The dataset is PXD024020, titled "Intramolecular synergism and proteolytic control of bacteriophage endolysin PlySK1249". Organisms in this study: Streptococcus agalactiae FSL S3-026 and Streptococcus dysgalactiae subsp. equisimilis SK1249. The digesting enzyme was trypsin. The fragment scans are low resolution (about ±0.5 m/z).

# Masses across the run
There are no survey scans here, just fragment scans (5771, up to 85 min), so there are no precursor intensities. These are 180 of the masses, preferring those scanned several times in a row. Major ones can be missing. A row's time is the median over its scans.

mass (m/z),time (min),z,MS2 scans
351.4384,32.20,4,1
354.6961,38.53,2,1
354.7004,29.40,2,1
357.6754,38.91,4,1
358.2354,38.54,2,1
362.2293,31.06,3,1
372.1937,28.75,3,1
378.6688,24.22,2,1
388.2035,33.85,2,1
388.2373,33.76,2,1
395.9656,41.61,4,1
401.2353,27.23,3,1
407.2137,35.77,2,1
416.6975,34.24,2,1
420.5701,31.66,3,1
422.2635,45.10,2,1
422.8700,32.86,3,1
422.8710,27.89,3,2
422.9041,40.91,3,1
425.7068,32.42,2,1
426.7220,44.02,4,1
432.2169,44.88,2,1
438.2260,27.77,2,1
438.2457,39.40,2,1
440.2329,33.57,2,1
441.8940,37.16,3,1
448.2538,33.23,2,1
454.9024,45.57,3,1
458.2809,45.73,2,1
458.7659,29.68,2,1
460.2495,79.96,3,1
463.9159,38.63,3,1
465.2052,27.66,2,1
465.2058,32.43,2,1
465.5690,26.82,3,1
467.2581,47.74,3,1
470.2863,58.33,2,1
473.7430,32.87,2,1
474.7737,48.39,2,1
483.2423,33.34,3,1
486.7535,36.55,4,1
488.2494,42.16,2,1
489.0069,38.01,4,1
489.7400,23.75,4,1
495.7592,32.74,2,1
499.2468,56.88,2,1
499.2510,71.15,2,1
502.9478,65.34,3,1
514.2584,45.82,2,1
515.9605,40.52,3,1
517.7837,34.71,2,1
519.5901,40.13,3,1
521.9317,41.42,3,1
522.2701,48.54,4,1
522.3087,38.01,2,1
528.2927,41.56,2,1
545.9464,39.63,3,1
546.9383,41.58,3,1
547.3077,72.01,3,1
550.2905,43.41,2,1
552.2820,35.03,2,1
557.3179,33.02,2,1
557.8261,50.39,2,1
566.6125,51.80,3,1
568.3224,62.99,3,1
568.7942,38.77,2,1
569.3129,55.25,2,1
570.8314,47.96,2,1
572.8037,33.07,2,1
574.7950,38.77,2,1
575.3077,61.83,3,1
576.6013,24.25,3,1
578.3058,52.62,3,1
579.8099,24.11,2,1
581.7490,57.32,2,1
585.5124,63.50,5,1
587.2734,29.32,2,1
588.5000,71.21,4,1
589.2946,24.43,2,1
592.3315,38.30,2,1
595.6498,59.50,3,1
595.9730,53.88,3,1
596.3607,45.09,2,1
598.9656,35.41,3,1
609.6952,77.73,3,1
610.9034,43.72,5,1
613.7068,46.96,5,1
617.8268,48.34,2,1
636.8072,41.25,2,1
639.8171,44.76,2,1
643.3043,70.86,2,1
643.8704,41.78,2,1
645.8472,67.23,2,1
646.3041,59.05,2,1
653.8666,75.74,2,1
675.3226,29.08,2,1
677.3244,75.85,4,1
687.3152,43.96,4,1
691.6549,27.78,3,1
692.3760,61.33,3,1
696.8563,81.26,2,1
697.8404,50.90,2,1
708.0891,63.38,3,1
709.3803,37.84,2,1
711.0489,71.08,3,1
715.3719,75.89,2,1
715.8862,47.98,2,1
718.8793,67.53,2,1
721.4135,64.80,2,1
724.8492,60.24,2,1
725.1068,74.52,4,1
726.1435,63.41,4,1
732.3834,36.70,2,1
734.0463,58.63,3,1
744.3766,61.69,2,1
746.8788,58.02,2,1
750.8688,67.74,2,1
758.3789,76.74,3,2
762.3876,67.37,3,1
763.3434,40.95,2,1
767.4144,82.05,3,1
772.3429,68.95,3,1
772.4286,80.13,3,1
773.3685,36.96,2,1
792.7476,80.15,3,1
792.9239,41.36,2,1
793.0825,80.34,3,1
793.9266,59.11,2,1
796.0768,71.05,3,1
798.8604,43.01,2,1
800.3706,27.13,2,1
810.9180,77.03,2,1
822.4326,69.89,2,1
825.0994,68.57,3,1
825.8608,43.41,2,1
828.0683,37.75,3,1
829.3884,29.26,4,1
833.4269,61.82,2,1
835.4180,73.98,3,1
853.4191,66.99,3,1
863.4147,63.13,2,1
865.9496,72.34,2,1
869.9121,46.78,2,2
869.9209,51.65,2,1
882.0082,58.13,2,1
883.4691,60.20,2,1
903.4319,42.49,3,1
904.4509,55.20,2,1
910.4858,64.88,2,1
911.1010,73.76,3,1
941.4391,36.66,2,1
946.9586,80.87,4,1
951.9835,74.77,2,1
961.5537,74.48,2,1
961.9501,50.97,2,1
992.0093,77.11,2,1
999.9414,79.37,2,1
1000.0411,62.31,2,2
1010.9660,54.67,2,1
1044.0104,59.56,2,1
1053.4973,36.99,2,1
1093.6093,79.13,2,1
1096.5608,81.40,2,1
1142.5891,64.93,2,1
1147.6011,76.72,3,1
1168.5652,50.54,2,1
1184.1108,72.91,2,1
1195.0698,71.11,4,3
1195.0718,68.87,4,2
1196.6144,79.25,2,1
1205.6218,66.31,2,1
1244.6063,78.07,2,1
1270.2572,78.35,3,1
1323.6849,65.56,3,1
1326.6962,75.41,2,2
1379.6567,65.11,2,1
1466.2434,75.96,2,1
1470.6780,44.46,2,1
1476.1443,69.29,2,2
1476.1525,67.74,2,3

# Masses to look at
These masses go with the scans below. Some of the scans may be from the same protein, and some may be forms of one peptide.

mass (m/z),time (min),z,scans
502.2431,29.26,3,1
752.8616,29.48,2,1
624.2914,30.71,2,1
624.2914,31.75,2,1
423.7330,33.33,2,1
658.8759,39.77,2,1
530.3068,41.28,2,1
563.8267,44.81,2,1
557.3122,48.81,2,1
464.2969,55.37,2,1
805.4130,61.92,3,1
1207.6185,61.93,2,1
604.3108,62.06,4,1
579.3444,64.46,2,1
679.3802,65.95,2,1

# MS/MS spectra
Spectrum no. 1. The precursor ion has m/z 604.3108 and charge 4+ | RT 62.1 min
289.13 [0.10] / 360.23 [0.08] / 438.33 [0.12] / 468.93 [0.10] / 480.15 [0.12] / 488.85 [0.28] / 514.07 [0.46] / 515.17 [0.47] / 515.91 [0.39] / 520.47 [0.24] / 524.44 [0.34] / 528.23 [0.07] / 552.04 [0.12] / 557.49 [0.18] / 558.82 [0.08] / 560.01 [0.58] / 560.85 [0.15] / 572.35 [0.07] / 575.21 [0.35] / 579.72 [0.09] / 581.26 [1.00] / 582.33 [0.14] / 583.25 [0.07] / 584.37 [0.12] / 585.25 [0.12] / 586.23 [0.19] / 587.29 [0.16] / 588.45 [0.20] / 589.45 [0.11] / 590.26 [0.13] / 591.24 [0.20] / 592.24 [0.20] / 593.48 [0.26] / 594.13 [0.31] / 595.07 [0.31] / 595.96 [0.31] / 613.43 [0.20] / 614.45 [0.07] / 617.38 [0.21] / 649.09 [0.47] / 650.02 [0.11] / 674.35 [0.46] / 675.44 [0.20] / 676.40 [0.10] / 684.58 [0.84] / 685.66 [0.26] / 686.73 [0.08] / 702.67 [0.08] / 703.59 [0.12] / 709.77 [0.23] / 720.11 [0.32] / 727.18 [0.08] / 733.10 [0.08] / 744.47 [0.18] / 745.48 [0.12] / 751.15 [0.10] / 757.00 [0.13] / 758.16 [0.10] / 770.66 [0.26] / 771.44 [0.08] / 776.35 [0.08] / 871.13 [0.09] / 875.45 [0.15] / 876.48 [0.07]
Proposed sequence: AIEEEFGVTAAAPVAAAAAGGEAAAAK
How sure: firm
Interpreted peaks: 289.13 = y_3, 360.23 = y_4, 515.17 = y_13(2+), 560.01 = y_6 or b_11(2+), 572.35 = b_5, 613.43 = y_15(2+), 617.38 = y_7, 649.09 = y_16(2+), 674.35 = y_8, 675.44 = y_8 isotope, 684.58 = y_17(2+), 720.11 = y_18(2+), 770.66 = y_19(2+), 776.35 = b_7, 871.13 = b_19(2+), 875.45 = b_8, 876.48 = b_8 isotope

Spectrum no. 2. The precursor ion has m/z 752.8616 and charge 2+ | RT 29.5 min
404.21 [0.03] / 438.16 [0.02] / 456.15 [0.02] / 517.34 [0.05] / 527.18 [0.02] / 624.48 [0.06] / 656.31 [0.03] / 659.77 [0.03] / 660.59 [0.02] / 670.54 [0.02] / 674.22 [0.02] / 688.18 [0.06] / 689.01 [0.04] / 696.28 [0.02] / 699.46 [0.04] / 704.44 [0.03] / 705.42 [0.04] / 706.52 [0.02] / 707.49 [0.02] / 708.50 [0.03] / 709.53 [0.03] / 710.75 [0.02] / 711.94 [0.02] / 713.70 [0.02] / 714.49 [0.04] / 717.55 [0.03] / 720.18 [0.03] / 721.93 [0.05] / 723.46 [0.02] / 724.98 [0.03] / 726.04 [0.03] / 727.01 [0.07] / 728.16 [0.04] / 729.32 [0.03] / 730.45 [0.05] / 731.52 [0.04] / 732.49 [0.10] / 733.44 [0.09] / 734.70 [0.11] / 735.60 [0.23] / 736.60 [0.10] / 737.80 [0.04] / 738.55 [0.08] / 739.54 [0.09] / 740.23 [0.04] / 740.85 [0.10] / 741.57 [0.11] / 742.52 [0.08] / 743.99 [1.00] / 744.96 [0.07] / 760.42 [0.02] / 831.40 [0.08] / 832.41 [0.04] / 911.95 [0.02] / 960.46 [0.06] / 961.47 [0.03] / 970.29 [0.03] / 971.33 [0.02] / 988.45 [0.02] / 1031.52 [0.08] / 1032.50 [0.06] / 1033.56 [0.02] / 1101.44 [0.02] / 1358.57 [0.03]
Proposed sequence: EGASEAEANEIKEK
How sure: firm
Interpreted peaks: 404.21 = y_3, 456.15 = b_5-H2O, 517.34 = y_4, 527.18 = b_6-H2O, 656.31 = b_7-H2O, 659.77 = y_12(2+), 674.22 = b_7, 743.99 = p-H2O(2+), 760.42 = y_6, 831.40 = y_7, 832.41 = y_7 isotope, 960.46 = y_8, 961.47 = y_8 isotope, 970.29 = b_10-H2O, 988.45 = b_10, 1031.52 = y_9, 1032.50 = y_9 isotope, 1101.44 = b_11

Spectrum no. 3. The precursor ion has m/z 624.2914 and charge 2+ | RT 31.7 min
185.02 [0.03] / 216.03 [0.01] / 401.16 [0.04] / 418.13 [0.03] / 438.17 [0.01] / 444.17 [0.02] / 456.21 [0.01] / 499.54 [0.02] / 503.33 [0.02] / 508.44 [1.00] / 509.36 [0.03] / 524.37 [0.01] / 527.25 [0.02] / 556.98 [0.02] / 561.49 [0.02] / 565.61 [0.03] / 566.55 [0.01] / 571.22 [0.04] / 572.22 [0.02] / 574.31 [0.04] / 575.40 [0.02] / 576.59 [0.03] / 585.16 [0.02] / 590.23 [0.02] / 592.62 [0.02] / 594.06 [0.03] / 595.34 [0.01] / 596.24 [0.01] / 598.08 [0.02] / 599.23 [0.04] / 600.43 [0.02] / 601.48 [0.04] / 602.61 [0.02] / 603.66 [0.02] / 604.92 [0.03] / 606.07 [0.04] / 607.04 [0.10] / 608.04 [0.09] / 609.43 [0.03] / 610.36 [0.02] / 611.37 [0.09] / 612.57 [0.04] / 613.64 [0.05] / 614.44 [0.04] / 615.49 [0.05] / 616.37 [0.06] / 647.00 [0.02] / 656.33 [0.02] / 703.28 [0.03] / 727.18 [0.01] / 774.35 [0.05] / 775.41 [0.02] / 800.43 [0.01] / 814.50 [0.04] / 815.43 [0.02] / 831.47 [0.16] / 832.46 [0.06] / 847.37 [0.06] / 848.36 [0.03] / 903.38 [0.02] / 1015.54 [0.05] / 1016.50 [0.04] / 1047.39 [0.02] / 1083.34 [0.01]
Compared with scan 2, this peptide measures about 257.14 Da lighter. Shifted by that mass: that scan's y_7 to 574.31 (y_5 here), y_8 to 703.28 (y_6 here), y_9 to 774.35 (y_7 here).
Proposed sequence: EGASEAEANEIK
How sure: good
Interpreted peaks: 574.31 = y_5, 703.28 = y_6, 774.35 = y_7, 775.41 = y_7 isotope, 831.47 = a_9

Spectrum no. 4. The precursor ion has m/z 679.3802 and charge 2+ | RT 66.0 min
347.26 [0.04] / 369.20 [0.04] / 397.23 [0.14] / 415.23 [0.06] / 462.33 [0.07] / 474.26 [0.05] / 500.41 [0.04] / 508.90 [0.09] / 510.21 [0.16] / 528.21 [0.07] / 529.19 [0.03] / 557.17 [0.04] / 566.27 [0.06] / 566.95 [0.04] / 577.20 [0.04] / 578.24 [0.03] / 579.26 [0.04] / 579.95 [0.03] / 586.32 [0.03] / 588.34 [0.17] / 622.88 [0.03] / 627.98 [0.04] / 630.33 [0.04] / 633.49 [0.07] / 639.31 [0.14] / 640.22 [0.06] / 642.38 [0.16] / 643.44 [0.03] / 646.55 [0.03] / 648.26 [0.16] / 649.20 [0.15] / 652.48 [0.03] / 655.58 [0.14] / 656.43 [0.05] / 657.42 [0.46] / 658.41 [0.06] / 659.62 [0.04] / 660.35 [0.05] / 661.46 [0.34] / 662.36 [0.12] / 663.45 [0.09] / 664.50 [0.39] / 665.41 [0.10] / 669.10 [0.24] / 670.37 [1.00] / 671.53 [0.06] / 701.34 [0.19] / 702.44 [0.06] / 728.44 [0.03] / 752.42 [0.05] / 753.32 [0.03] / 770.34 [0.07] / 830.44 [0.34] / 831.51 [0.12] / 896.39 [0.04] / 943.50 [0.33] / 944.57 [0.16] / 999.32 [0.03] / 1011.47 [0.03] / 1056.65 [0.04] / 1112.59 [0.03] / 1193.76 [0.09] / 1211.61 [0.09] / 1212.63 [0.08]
Proposed sequence: EATILELNDLVK
How sure: firm
Interpreted peaks: 397.23 = b_4-H2O, 415.23 = b_4, 474.26 = y_4, 510.21 = b_5-H2O, 528.21 = b_5, 588.34 = y_5, 639.31 = b_6-H2O, 640.22 = b_6-H2O isotope, 657.42 = b_6, 658.41 = b_6 isotope, 670.37 = p-H2O(2+), 701.34 = y_6, 702.44 = y_6 isotope, 752.42 = b_7-H2O, 770.34 = b_7, 830.44 = y_7, 831.51 = y_7 isotope, 943.50 = y_8, 944.57 = y_8 isotope, 1056.65 = y_9, 1112.59 = b_10, 1193.76 = b_11-H2O, 1211.61 = b_11, 1212.63 = b_11 isotope

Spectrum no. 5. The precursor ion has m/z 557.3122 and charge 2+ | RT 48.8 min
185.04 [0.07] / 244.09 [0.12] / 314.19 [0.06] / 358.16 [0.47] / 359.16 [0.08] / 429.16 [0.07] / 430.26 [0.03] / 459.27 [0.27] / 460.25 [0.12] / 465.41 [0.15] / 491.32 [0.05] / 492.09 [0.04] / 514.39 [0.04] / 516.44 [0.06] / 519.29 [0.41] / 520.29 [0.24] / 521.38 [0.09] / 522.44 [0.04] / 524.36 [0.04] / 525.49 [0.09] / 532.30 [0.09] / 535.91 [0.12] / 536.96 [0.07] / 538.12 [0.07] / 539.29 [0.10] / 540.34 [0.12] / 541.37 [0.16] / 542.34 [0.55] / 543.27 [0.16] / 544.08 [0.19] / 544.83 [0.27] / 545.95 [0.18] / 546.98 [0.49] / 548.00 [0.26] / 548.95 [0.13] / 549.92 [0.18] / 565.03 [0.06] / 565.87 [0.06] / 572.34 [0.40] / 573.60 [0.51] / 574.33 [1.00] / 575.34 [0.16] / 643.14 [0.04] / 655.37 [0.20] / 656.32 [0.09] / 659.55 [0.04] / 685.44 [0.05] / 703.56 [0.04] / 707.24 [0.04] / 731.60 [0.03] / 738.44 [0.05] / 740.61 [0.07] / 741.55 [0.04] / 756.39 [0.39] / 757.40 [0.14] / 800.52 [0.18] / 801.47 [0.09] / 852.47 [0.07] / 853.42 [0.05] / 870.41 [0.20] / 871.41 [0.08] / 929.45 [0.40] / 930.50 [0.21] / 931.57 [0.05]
Proposed sequence: AIEDILTNPK
How sure: tentative
Other possibilities: AIEDIITNPK [tentative]
Interpreted peaks (top candidate): 185.04 = b_2, 244.09 = y_2, 314.19 = b_3, 358.16 = y_3, 359.16 = y_3 isotope, 429.16 = b_4, 459.27 = y_4, 465.41 = y_8(2+), 524.36 = b_5-H2O, 542.34 = b_5, 543.27 = b_5 isotope, 572.34 = y_5, 655.37 = b_6, 656.32 = b_6 isotope, 685.44 = y_6, 738.44 = b_7-H2O, 756.39 = b_7, 757.40 = b_7 isotope, 800.52 = y_7, 801.47 = y_7 isotope, 852.47 = b_8-H2O, 870.41 = b_8, 871.41 = b_8 isotope, 929.45 = y_8, 930.50 = y_8 isotope

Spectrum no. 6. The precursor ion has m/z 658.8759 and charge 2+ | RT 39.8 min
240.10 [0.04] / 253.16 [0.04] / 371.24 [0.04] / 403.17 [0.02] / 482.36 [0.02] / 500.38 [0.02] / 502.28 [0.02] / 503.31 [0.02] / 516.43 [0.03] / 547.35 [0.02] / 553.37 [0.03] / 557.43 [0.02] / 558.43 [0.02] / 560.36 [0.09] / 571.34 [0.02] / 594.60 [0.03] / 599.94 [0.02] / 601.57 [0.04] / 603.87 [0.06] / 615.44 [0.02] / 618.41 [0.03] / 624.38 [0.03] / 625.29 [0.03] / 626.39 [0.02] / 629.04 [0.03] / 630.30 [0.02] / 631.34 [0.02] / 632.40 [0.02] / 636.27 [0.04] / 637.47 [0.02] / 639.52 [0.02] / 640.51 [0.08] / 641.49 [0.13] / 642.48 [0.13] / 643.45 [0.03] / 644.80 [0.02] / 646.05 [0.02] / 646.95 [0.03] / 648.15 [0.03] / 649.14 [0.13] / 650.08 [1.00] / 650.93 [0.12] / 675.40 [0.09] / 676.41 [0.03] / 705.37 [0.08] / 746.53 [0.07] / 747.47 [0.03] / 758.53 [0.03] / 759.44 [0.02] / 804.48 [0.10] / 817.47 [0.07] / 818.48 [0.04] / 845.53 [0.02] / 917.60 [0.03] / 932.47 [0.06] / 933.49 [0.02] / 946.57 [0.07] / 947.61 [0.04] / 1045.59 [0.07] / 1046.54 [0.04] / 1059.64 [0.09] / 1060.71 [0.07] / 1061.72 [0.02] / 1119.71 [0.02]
Proposed sequence: EKLEAAGASVTLK
How sure: firm
Interpreted peaks: 240.10 = b_2-H2O, 371.24 = b_3, 482.36 = b_4-H2O, 500.38 = b_4, 547.35 = y_5, 553.37 = b_5-H2O, 571.34 = b_5, 618.41 = y_6, 624.38 = b_6-H2O, 642.48 = b_6, 643.45 = b_6 isotope, 650.08 = p-H2O(2+), 675.40 = y_7, 676.41 = y_7 isotope, 746.53 = y_8, 747.47 = y_8 isotope, 817.47 = y_9, 818.48 = y_9 isotope, 946.57 = y_10, 947.61 = y_10 isotope, 1059.64 = y_11, 1060.71 = y_11 isotope

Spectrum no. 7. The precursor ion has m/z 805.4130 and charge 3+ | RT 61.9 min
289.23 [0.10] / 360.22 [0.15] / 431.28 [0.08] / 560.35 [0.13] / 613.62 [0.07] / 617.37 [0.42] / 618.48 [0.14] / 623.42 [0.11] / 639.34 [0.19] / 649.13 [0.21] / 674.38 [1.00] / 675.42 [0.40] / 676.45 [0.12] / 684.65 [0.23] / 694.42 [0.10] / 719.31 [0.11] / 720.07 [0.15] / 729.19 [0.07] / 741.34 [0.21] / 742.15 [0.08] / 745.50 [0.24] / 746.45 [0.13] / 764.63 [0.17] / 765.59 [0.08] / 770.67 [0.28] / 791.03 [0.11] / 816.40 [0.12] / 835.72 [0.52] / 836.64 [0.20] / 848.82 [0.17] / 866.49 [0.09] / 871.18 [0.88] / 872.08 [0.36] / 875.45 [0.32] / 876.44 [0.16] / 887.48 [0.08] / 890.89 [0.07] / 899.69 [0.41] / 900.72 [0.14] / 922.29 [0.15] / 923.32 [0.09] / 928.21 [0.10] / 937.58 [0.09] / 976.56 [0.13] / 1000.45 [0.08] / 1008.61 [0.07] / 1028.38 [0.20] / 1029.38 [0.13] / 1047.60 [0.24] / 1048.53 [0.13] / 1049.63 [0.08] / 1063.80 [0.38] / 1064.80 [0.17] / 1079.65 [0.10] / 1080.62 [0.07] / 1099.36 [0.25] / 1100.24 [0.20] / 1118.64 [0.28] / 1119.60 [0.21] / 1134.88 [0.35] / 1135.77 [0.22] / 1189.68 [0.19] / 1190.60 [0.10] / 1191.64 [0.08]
Same neutral mass as scan 1, at another charge and at about the same time. Recurring here: scan 1's b_19(2+), y_3, y_4, y_7, y_8, y_15(2+), y_16(2+) and y_19(2+).
Proposed sequence: AIEEEFGVTAAAPVAAAAAGGEAAAAK
How sure: firm
Interpreted peaks: 289.23 = y_3, 360.22 = y_4, 431.28 = y_5, 560.35 = y_6, 613.62 = y_15(2+), 617.37 = y_7, 618.48 = y_7 isotope, 649.13 = y_16(2+), 674.38 = y_8, 675.42 = y_8 isotope, 684.65 = y_17(2+) or b_14-H2O(2+), 720.07 = y_18(2+) or b_15-H2O(2+), 729.19 = b_15(2+), 745.50 = y_9, 746.45 = y_9 isotope, 764.63 = b_16(2+), 770.67 = y_19(2+), 791.03 = b_17-H2O(2+), 816.40 = y_10, 835.72 = b_18(2+), 848.82 = y_21(2+), 871.18 = b_19(2+), 875.45 = b_8, 876.44 = b_8 isotope, 887.48 = y_11, 899.69 = b_20(2+), 922.29 = y_22(2+), 928.21 = b_21(2+), 976.56 = b_9, 1028.38 = b_23(2+), 1047.60 = b_10, 1048.53 = b_10 isotope, 1063.80 = b_24(2+), 1099.36 = b_25(2+), 1118.64 = b_11, 1119.60 = b_11 isotope, 1134.88 = b_26(2+), 1189.68 = b_12, 1190.60 = b_12 isotope

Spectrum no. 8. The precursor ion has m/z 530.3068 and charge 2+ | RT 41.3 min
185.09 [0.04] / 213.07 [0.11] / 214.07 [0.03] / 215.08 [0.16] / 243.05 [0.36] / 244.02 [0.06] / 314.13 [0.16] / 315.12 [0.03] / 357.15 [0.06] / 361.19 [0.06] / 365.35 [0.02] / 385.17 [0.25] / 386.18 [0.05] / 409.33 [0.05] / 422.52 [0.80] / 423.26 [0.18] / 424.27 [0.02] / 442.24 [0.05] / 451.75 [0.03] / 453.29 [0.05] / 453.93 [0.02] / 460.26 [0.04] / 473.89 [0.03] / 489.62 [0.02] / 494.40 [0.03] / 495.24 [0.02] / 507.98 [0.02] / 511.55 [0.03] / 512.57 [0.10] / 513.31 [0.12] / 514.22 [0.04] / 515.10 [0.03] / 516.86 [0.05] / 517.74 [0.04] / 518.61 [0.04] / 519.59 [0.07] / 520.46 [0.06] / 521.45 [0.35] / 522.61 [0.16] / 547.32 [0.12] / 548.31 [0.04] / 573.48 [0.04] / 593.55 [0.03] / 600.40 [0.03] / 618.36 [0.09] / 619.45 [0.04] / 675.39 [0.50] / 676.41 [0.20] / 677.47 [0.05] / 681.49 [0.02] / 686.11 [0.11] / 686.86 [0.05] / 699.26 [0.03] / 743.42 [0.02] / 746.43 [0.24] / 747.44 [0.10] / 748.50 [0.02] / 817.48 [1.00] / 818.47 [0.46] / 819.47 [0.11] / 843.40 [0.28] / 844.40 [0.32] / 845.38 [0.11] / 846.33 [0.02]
Against scan 6, the neutral mass is about 257.14 Da lighter. Shared peaks include that scan's y_5, y_6, y_7, y_8 and y_9. Shifted by that mass: that scan's b_4 to 243.05 (b_2 here), b_5 to 314.13 (b_3 here), b_6 to 385.17 (b_4 here).
Proposed sequence: LEAAGASVTLK
How sure: firm
Interpreted peaks: 215.08 = a_2, 243.05 = b_2, 314.13 = b_3, 357.15 = a_4, 361.19 = y_3, 385.17 = b_4, 386.18 = b_4 isotope, 460.26 = y_4, 513.31 = b_6, 514.22 = b_6 isotope, 521.45 = p-H2O(2+), 547.32 = y_5, 548.31 = y_5 isotope, 618.36 = y_6, 619.45 = y_6 isotope, 675.39 = y_7, 676.41 = y_7 isotope, 699.26 = b_8, 746.43 = y_8, 747.44 = y_8 isotope, 817.48 = y_9, 818.47 = y_9 isotope

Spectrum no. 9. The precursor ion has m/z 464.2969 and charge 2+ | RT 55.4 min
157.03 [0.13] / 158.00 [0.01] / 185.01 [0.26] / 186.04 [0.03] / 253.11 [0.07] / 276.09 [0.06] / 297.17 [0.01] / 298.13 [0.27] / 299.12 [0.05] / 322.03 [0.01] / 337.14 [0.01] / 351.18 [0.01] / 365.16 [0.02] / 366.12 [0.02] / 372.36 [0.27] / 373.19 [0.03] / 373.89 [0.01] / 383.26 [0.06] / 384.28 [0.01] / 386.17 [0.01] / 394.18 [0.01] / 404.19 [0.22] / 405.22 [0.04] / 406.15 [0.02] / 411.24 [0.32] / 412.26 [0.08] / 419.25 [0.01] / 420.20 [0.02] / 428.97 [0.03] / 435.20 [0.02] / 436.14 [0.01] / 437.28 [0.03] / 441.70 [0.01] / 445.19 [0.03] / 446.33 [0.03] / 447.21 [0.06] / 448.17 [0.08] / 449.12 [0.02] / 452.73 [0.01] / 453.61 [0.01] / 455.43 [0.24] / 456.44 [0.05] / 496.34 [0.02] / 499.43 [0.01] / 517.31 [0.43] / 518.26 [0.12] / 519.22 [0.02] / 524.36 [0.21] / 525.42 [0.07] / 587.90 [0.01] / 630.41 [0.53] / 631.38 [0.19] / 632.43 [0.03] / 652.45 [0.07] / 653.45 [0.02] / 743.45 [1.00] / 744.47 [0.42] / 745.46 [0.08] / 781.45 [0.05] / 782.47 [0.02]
Proposed sequence: ALLLLQEK
How sure: firm
Interpreted peaks: 157.03 = a_2, 185.01 = b_2, 276.09 = y_2, 298.13 = b_3, 372.36 = y_6(2+), 383.26 = a_4, 404.19 = y_3, 405.22 = y_3 isotope, 411.24 = b_4, 412.26 = b_4 isotope, 455.43 = p-H2O(2+), 517.31 = y_4, 518.26 = y_4 isotope, 524.36 = b_5, 525.42 = b_5 isotope, 630.41 = y_5, 631.38 = y_5 isotope, 652.45 = b_6, 653.45 = b_6 isotope, 743.45 = y_6, 744.47 = y_6 isotope, 781.45 = b_7, 782.47 = b_7 isotope

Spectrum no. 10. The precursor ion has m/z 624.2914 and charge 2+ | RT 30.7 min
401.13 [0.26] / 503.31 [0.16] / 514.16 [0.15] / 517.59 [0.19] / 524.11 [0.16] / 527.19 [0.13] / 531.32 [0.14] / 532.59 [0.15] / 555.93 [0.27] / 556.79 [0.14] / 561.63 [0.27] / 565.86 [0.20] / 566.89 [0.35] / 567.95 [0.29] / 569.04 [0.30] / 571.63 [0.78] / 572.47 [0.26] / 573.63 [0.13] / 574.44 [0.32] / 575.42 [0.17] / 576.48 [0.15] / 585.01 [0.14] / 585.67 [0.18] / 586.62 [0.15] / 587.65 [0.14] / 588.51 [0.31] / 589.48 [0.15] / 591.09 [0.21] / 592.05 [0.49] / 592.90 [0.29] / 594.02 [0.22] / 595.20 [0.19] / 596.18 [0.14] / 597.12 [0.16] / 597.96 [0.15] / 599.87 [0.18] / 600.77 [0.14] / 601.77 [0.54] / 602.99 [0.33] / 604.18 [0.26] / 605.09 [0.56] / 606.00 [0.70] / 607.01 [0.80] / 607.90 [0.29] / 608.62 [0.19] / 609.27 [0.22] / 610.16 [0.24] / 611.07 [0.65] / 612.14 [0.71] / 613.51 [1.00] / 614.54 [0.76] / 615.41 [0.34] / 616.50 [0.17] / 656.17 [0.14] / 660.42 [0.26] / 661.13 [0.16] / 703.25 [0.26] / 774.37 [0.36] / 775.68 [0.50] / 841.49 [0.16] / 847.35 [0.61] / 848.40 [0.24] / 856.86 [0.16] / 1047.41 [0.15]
The same precursor as scan 3. Recurring here: that scan's y_5, y_6 and y_7.
Proposed sequence: EGASEAEANEIK
How sure: fair
Interpreted peaks: 503.31 = y_4, 527.19 = b_6-H2O, 531.32 = y_10(2+), 574.44 = y_5, 656.17 = b_7-H2O, 703.25 = y_6, 774.37 = y_7

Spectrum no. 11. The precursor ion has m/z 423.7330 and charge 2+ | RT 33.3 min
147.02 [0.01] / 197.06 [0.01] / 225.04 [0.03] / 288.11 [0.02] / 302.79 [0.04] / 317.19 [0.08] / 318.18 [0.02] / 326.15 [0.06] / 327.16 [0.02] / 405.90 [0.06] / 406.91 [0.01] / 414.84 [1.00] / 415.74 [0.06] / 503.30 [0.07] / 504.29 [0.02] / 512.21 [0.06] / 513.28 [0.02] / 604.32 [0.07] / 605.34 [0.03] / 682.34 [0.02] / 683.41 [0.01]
Proposed sequence: EITGEGLK
How sure: good
Interpreted peaks: 147.02 = y_1, 225.04 = b_2-H2O, 302.79 = y_6(2+), 317.19 = y_3, 326.15 = b_3-H2O, 414.84 = p-H2O(2+), 503.30 = y_5, 504.29 = y_5 isotope, 512.21 = b_5-H2O, 513.28 = b_5-H2O isotope, 604.32 = y_6, 605.34 = y_6 isotope, 682.34 = b_7-H2O

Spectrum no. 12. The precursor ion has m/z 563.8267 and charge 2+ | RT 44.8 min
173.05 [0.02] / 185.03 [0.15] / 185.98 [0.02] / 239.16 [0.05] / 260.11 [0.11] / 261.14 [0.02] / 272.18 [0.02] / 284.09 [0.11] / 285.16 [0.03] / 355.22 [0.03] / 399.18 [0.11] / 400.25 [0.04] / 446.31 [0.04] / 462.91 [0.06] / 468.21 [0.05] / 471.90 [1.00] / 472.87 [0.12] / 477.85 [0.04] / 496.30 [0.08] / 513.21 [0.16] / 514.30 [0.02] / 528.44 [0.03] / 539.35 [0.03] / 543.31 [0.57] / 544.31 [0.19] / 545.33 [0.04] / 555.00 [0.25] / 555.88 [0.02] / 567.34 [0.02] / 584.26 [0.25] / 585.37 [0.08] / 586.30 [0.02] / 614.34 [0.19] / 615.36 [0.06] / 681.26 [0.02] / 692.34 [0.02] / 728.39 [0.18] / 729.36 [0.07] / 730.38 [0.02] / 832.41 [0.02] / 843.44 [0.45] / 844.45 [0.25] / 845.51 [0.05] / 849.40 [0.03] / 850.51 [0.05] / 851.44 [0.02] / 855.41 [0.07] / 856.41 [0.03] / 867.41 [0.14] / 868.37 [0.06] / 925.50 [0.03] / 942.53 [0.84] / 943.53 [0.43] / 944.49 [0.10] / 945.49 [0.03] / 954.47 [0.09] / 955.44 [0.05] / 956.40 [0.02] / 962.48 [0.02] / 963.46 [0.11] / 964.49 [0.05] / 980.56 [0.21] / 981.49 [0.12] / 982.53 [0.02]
Proposed sequence: AIVDNAPSVIK
How sure: firm
Interpreted peaks: 185.03 = b_2, 260.11 = y_2, 284.09 = b_3, 399.18 = b_4, 400.25 = b_4 isotope, 446.31 = y_4, 471.90 = y_9(2+), 496.30 = b_5-NH3, 513.21 = b_5, 514.30 = b_5 isotope, 528.44 = y_10(2+), 543.31 = y_5, 544.31 = y_5 isotope, 555.00 = p-H2O(2+), 584.26 = b_6, 585.37 = b_6 isotope, 614.34 = y_6, 615.36 = y_6 isotope, 681.26 = b_7, 728.39 = y_7, 729.36 = y_7 isotope, 843.44 = y_8, 844.45 = y_8 isotope, 849.40 = b_9-H2O, 850.51 = b_9-NH3, 851.44 = b_9-NH3 isotope, 867.41 = b_9, 868.37 = b_9 isotope, 925.50 = y_9-NH3, 942.53 = y_9, 943.53 = y_9 isotope, 962.48 = b_10-H2O, 963.46 = b_10-NH3, 964.49 = b_10-NH3 isotope, 980.56 = b_10, 981.49 = b_10 isotope

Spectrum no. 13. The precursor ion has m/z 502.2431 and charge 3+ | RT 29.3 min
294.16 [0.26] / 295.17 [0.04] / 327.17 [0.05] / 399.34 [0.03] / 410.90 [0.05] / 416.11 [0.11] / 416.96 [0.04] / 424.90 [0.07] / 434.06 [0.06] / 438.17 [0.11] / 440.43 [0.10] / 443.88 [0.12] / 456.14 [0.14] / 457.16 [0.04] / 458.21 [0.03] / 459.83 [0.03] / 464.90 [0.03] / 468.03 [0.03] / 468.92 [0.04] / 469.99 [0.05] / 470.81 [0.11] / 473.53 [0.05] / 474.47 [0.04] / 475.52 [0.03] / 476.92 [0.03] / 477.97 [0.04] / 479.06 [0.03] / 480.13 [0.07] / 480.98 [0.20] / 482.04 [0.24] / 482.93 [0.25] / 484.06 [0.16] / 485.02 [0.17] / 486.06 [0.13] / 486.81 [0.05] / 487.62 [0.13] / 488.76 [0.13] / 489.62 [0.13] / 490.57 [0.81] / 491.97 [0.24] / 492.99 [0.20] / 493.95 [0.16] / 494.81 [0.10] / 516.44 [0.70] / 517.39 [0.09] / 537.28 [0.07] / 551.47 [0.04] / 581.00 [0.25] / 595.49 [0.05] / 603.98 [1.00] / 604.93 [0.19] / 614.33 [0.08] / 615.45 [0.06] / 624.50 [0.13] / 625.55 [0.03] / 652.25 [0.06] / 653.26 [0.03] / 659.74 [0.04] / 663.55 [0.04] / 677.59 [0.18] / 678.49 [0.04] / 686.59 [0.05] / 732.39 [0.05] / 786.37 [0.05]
Proposed sequence: EGASEAEANEIKEK
How sure: firm
Interpreted peaks: 327.17 = b_4-H2O, 416.11 = y_7(2+), 440.43 = y_12(3+), 456.14 = b_5-H2O, 457.16 = b_5-H2O isotope, 480.98 = y_8(2+), 516.44 = y_9(2+), 581.00 = y_10(2+), 624.50 = y_11(2+)

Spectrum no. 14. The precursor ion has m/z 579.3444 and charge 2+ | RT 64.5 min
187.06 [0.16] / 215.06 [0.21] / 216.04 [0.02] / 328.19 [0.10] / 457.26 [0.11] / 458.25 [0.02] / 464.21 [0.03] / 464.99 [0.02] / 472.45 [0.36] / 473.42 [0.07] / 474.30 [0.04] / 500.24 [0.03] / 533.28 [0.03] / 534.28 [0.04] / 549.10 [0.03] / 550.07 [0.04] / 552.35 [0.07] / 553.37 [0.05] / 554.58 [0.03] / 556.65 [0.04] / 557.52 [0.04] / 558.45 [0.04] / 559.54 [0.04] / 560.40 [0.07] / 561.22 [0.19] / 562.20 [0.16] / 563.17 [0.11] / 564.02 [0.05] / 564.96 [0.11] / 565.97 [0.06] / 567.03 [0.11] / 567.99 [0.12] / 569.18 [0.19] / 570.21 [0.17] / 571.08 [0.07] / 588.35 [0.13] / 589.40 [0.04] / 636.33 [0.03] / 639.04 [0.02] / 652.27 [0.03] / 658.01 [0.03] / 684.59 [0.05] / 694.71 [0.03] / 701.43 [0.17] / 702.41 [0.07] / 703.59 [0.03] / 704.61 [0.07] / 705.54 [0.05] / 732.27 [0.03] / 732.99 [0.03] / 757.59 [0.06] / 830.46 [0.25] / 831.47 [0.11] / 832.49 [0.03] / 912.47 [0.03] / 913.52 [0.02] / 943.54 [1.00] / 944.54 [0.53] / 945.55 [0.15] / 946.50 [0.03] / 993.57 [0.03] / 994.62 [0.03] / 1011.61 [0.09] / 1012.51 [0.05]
Against scan 4, this peptide measures about 200.07 Da lighter. The peaks in common include scan 4's y_4, y_5, y_6, y_7 and y_8. Shifted by that mass: that scan's b_4 to 215.06 (b_2 here), b_5 to 328.19 (b_3 here), b_6 to 457.26 (b_4 here), b_10 to 912.47 (b_8 here), b_11 to 1011.61 (b_9 here).
Proposed sequence: TILELNDLVK
How sure: firm
Interpreted peaks: 187.06 = a_2, 215.06 = b_2, 328.19 = b_3, 457.26 = b_4, 458.25 = b_4 isotope, 472.45 = y_8(2+), 474.30 = y_4, 552.35 = b_5-H2O, 588.35 = y_5, 589.40 = y_5 isotope, 701.43 = y_6, 702.41 = y_6 isotope, 830.46 = y_7, 831.47 = y_7 isotope, 912.47 = b_8, 943.54 = y_8, 944.54 = y_8 isotope, 993.57 = b_9-H2O, 1011.61 = b_9, 1012.51 = b_9 isotope

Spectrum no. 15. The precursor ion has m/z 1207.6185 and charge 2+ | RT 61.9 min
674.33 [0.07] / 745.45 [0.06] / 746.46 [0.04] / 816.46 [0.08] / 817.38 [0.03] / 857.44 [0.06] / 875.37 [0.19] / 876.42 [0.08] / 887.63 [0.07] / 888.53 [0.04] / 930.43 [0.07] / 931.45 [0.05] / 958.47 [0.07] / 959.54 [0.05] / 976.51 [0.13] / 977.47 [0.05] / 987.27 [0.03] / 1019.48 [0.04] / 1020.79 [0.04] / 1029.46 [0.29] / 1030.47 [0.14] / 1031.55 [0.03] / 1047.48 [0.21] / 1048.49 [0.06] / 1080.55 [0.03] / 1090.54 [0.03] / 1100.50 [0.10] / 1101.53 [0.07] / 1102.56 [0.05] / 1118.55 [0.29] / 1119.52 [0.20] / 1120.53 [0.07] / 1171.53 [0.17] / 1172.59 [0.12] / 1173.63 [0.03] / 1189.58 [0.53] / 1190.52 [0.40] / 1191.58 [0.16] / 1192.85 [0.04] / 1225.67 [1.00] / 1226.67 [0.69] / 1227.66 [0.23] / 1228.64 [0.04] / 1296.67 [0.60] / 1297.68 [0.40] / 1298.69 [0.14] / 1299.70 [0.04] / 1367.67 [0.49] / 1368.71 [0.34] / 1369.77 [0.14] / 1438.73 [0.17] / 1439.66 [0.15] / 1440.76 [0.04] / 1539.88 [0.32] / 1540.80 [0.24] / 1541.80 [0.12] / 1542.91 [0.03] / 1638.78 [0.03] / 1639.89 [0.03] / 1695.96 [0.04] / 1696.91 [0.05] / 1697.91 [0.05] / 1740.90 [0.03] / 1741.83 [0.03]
The same neutral mass as scan 7, in a different charge state and at about the same time. Shared peaks include scan 7's b_8, b_9, b_10, b_11, b_12, y_8, y_9 and y_10.
Proposed sequence: AIEEEFGVTAAAPVAAAAAGGEAAAAK
How sure: firm
Interpreted peaks: 674.33 = y_8, 745.45 = y_9, 816.46 = y_10, 817.38 = y_10 isotope, 857.44 = b_8-H2O, 875.37 = b_8, 876.42 = b_8 isotope, 976.51 = b_9, 977.47 = b_9 isotope, 1019.48 = a_10, 1029.46 = b_10-H2O or y_13, 1047.48 = b_10, 1048.49 = b_10 isotope, 1090.54 = a_11, 1100.50 = b_11-H2O, 1118.55 = b_11, 1119.52 = b_11 isotope, 1171.53 = b_12-H2O, 1172.59 = b_12-H2O isotope, 1189.58 = b_12, 1190.52 = b_12 isotope, 1225.67 = y_15, 1226.67 = y_15 isotope, 1296.67 = y_16, 1297.68 = y_16 isotope, 1367.67 = y_17, 1368.71 = y_17 isotope, 1438.73 = y_18, 1439.66 = y_18 isotope, 1539.88 = y_19, 1540.80 = y_19 isotope, 1638.78 = y_20, 1639.89 = y_20 isotope, 1695.96 = y_21, 1696.91 = y_21 isotope, 1740.90 = b_19, 1741.83 = b_19 isotope

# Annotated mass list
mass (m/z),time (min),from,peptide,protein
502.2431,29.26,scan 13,EGASEAEANEIKEK,rplL
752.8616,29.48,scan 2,EGASEAEANEIKEK,rplL
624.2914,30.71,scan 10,EGASEAEANEIK (uncertain),"rplL, if the peptide is right"
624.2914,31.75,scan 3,EGASEAEANEIK,rplL
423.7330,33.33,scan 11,EITGEGLK,rplL
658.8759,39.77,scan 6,EKLEAAGASVTLK,rplL
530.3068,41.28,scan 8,LEAAGASVTLK,rplL
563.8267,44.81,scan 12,AIVDNAPSVIK,rplL
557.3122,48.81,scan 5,AIEDILTNPK (I or L uncertain),MetQ/NlpA family ABC transporter substrate-binding protein (A0AAW6XVN4)
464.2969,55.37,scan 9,ALLLLQEK,MetQ/NlpA family ABC transporter substrate-binding protein (A0AAW6XVN4)
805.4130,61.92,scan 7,AIEEEFGVTAAAPVAAAAAGGEAAAAK,rplL
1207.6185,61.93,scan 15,AIEEEFGVTAAAPVAAAAAGGEAAAAK,rplL
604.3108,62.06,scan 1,AIEEEFGVTAAAPVAAAAAGGEAAAAK,rplL
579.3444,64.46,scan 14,TILELNDLVK,rplL
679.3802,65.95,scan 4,EATILELNDLVK,rplL

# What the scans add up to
- Scans 1, 2, 3, 4, 6, 7, 8, 11, 12, 13, 14 and 15: 9 peptides of Large ribosomal subunit protein bL12 (rplL, Q8DZ21). These scans cover residues 14-52, 75-82 and 86-121 of its 121 residues. Scan 10 may belong here too.
- Scans 5 and 9: 2 peptides of MetQ/NlpA family ABC transporter substrate-binding protein (QP229_01575, A0AAW6XVN4). These scans cover residues 151-158 and 172-181 of its 276 residues.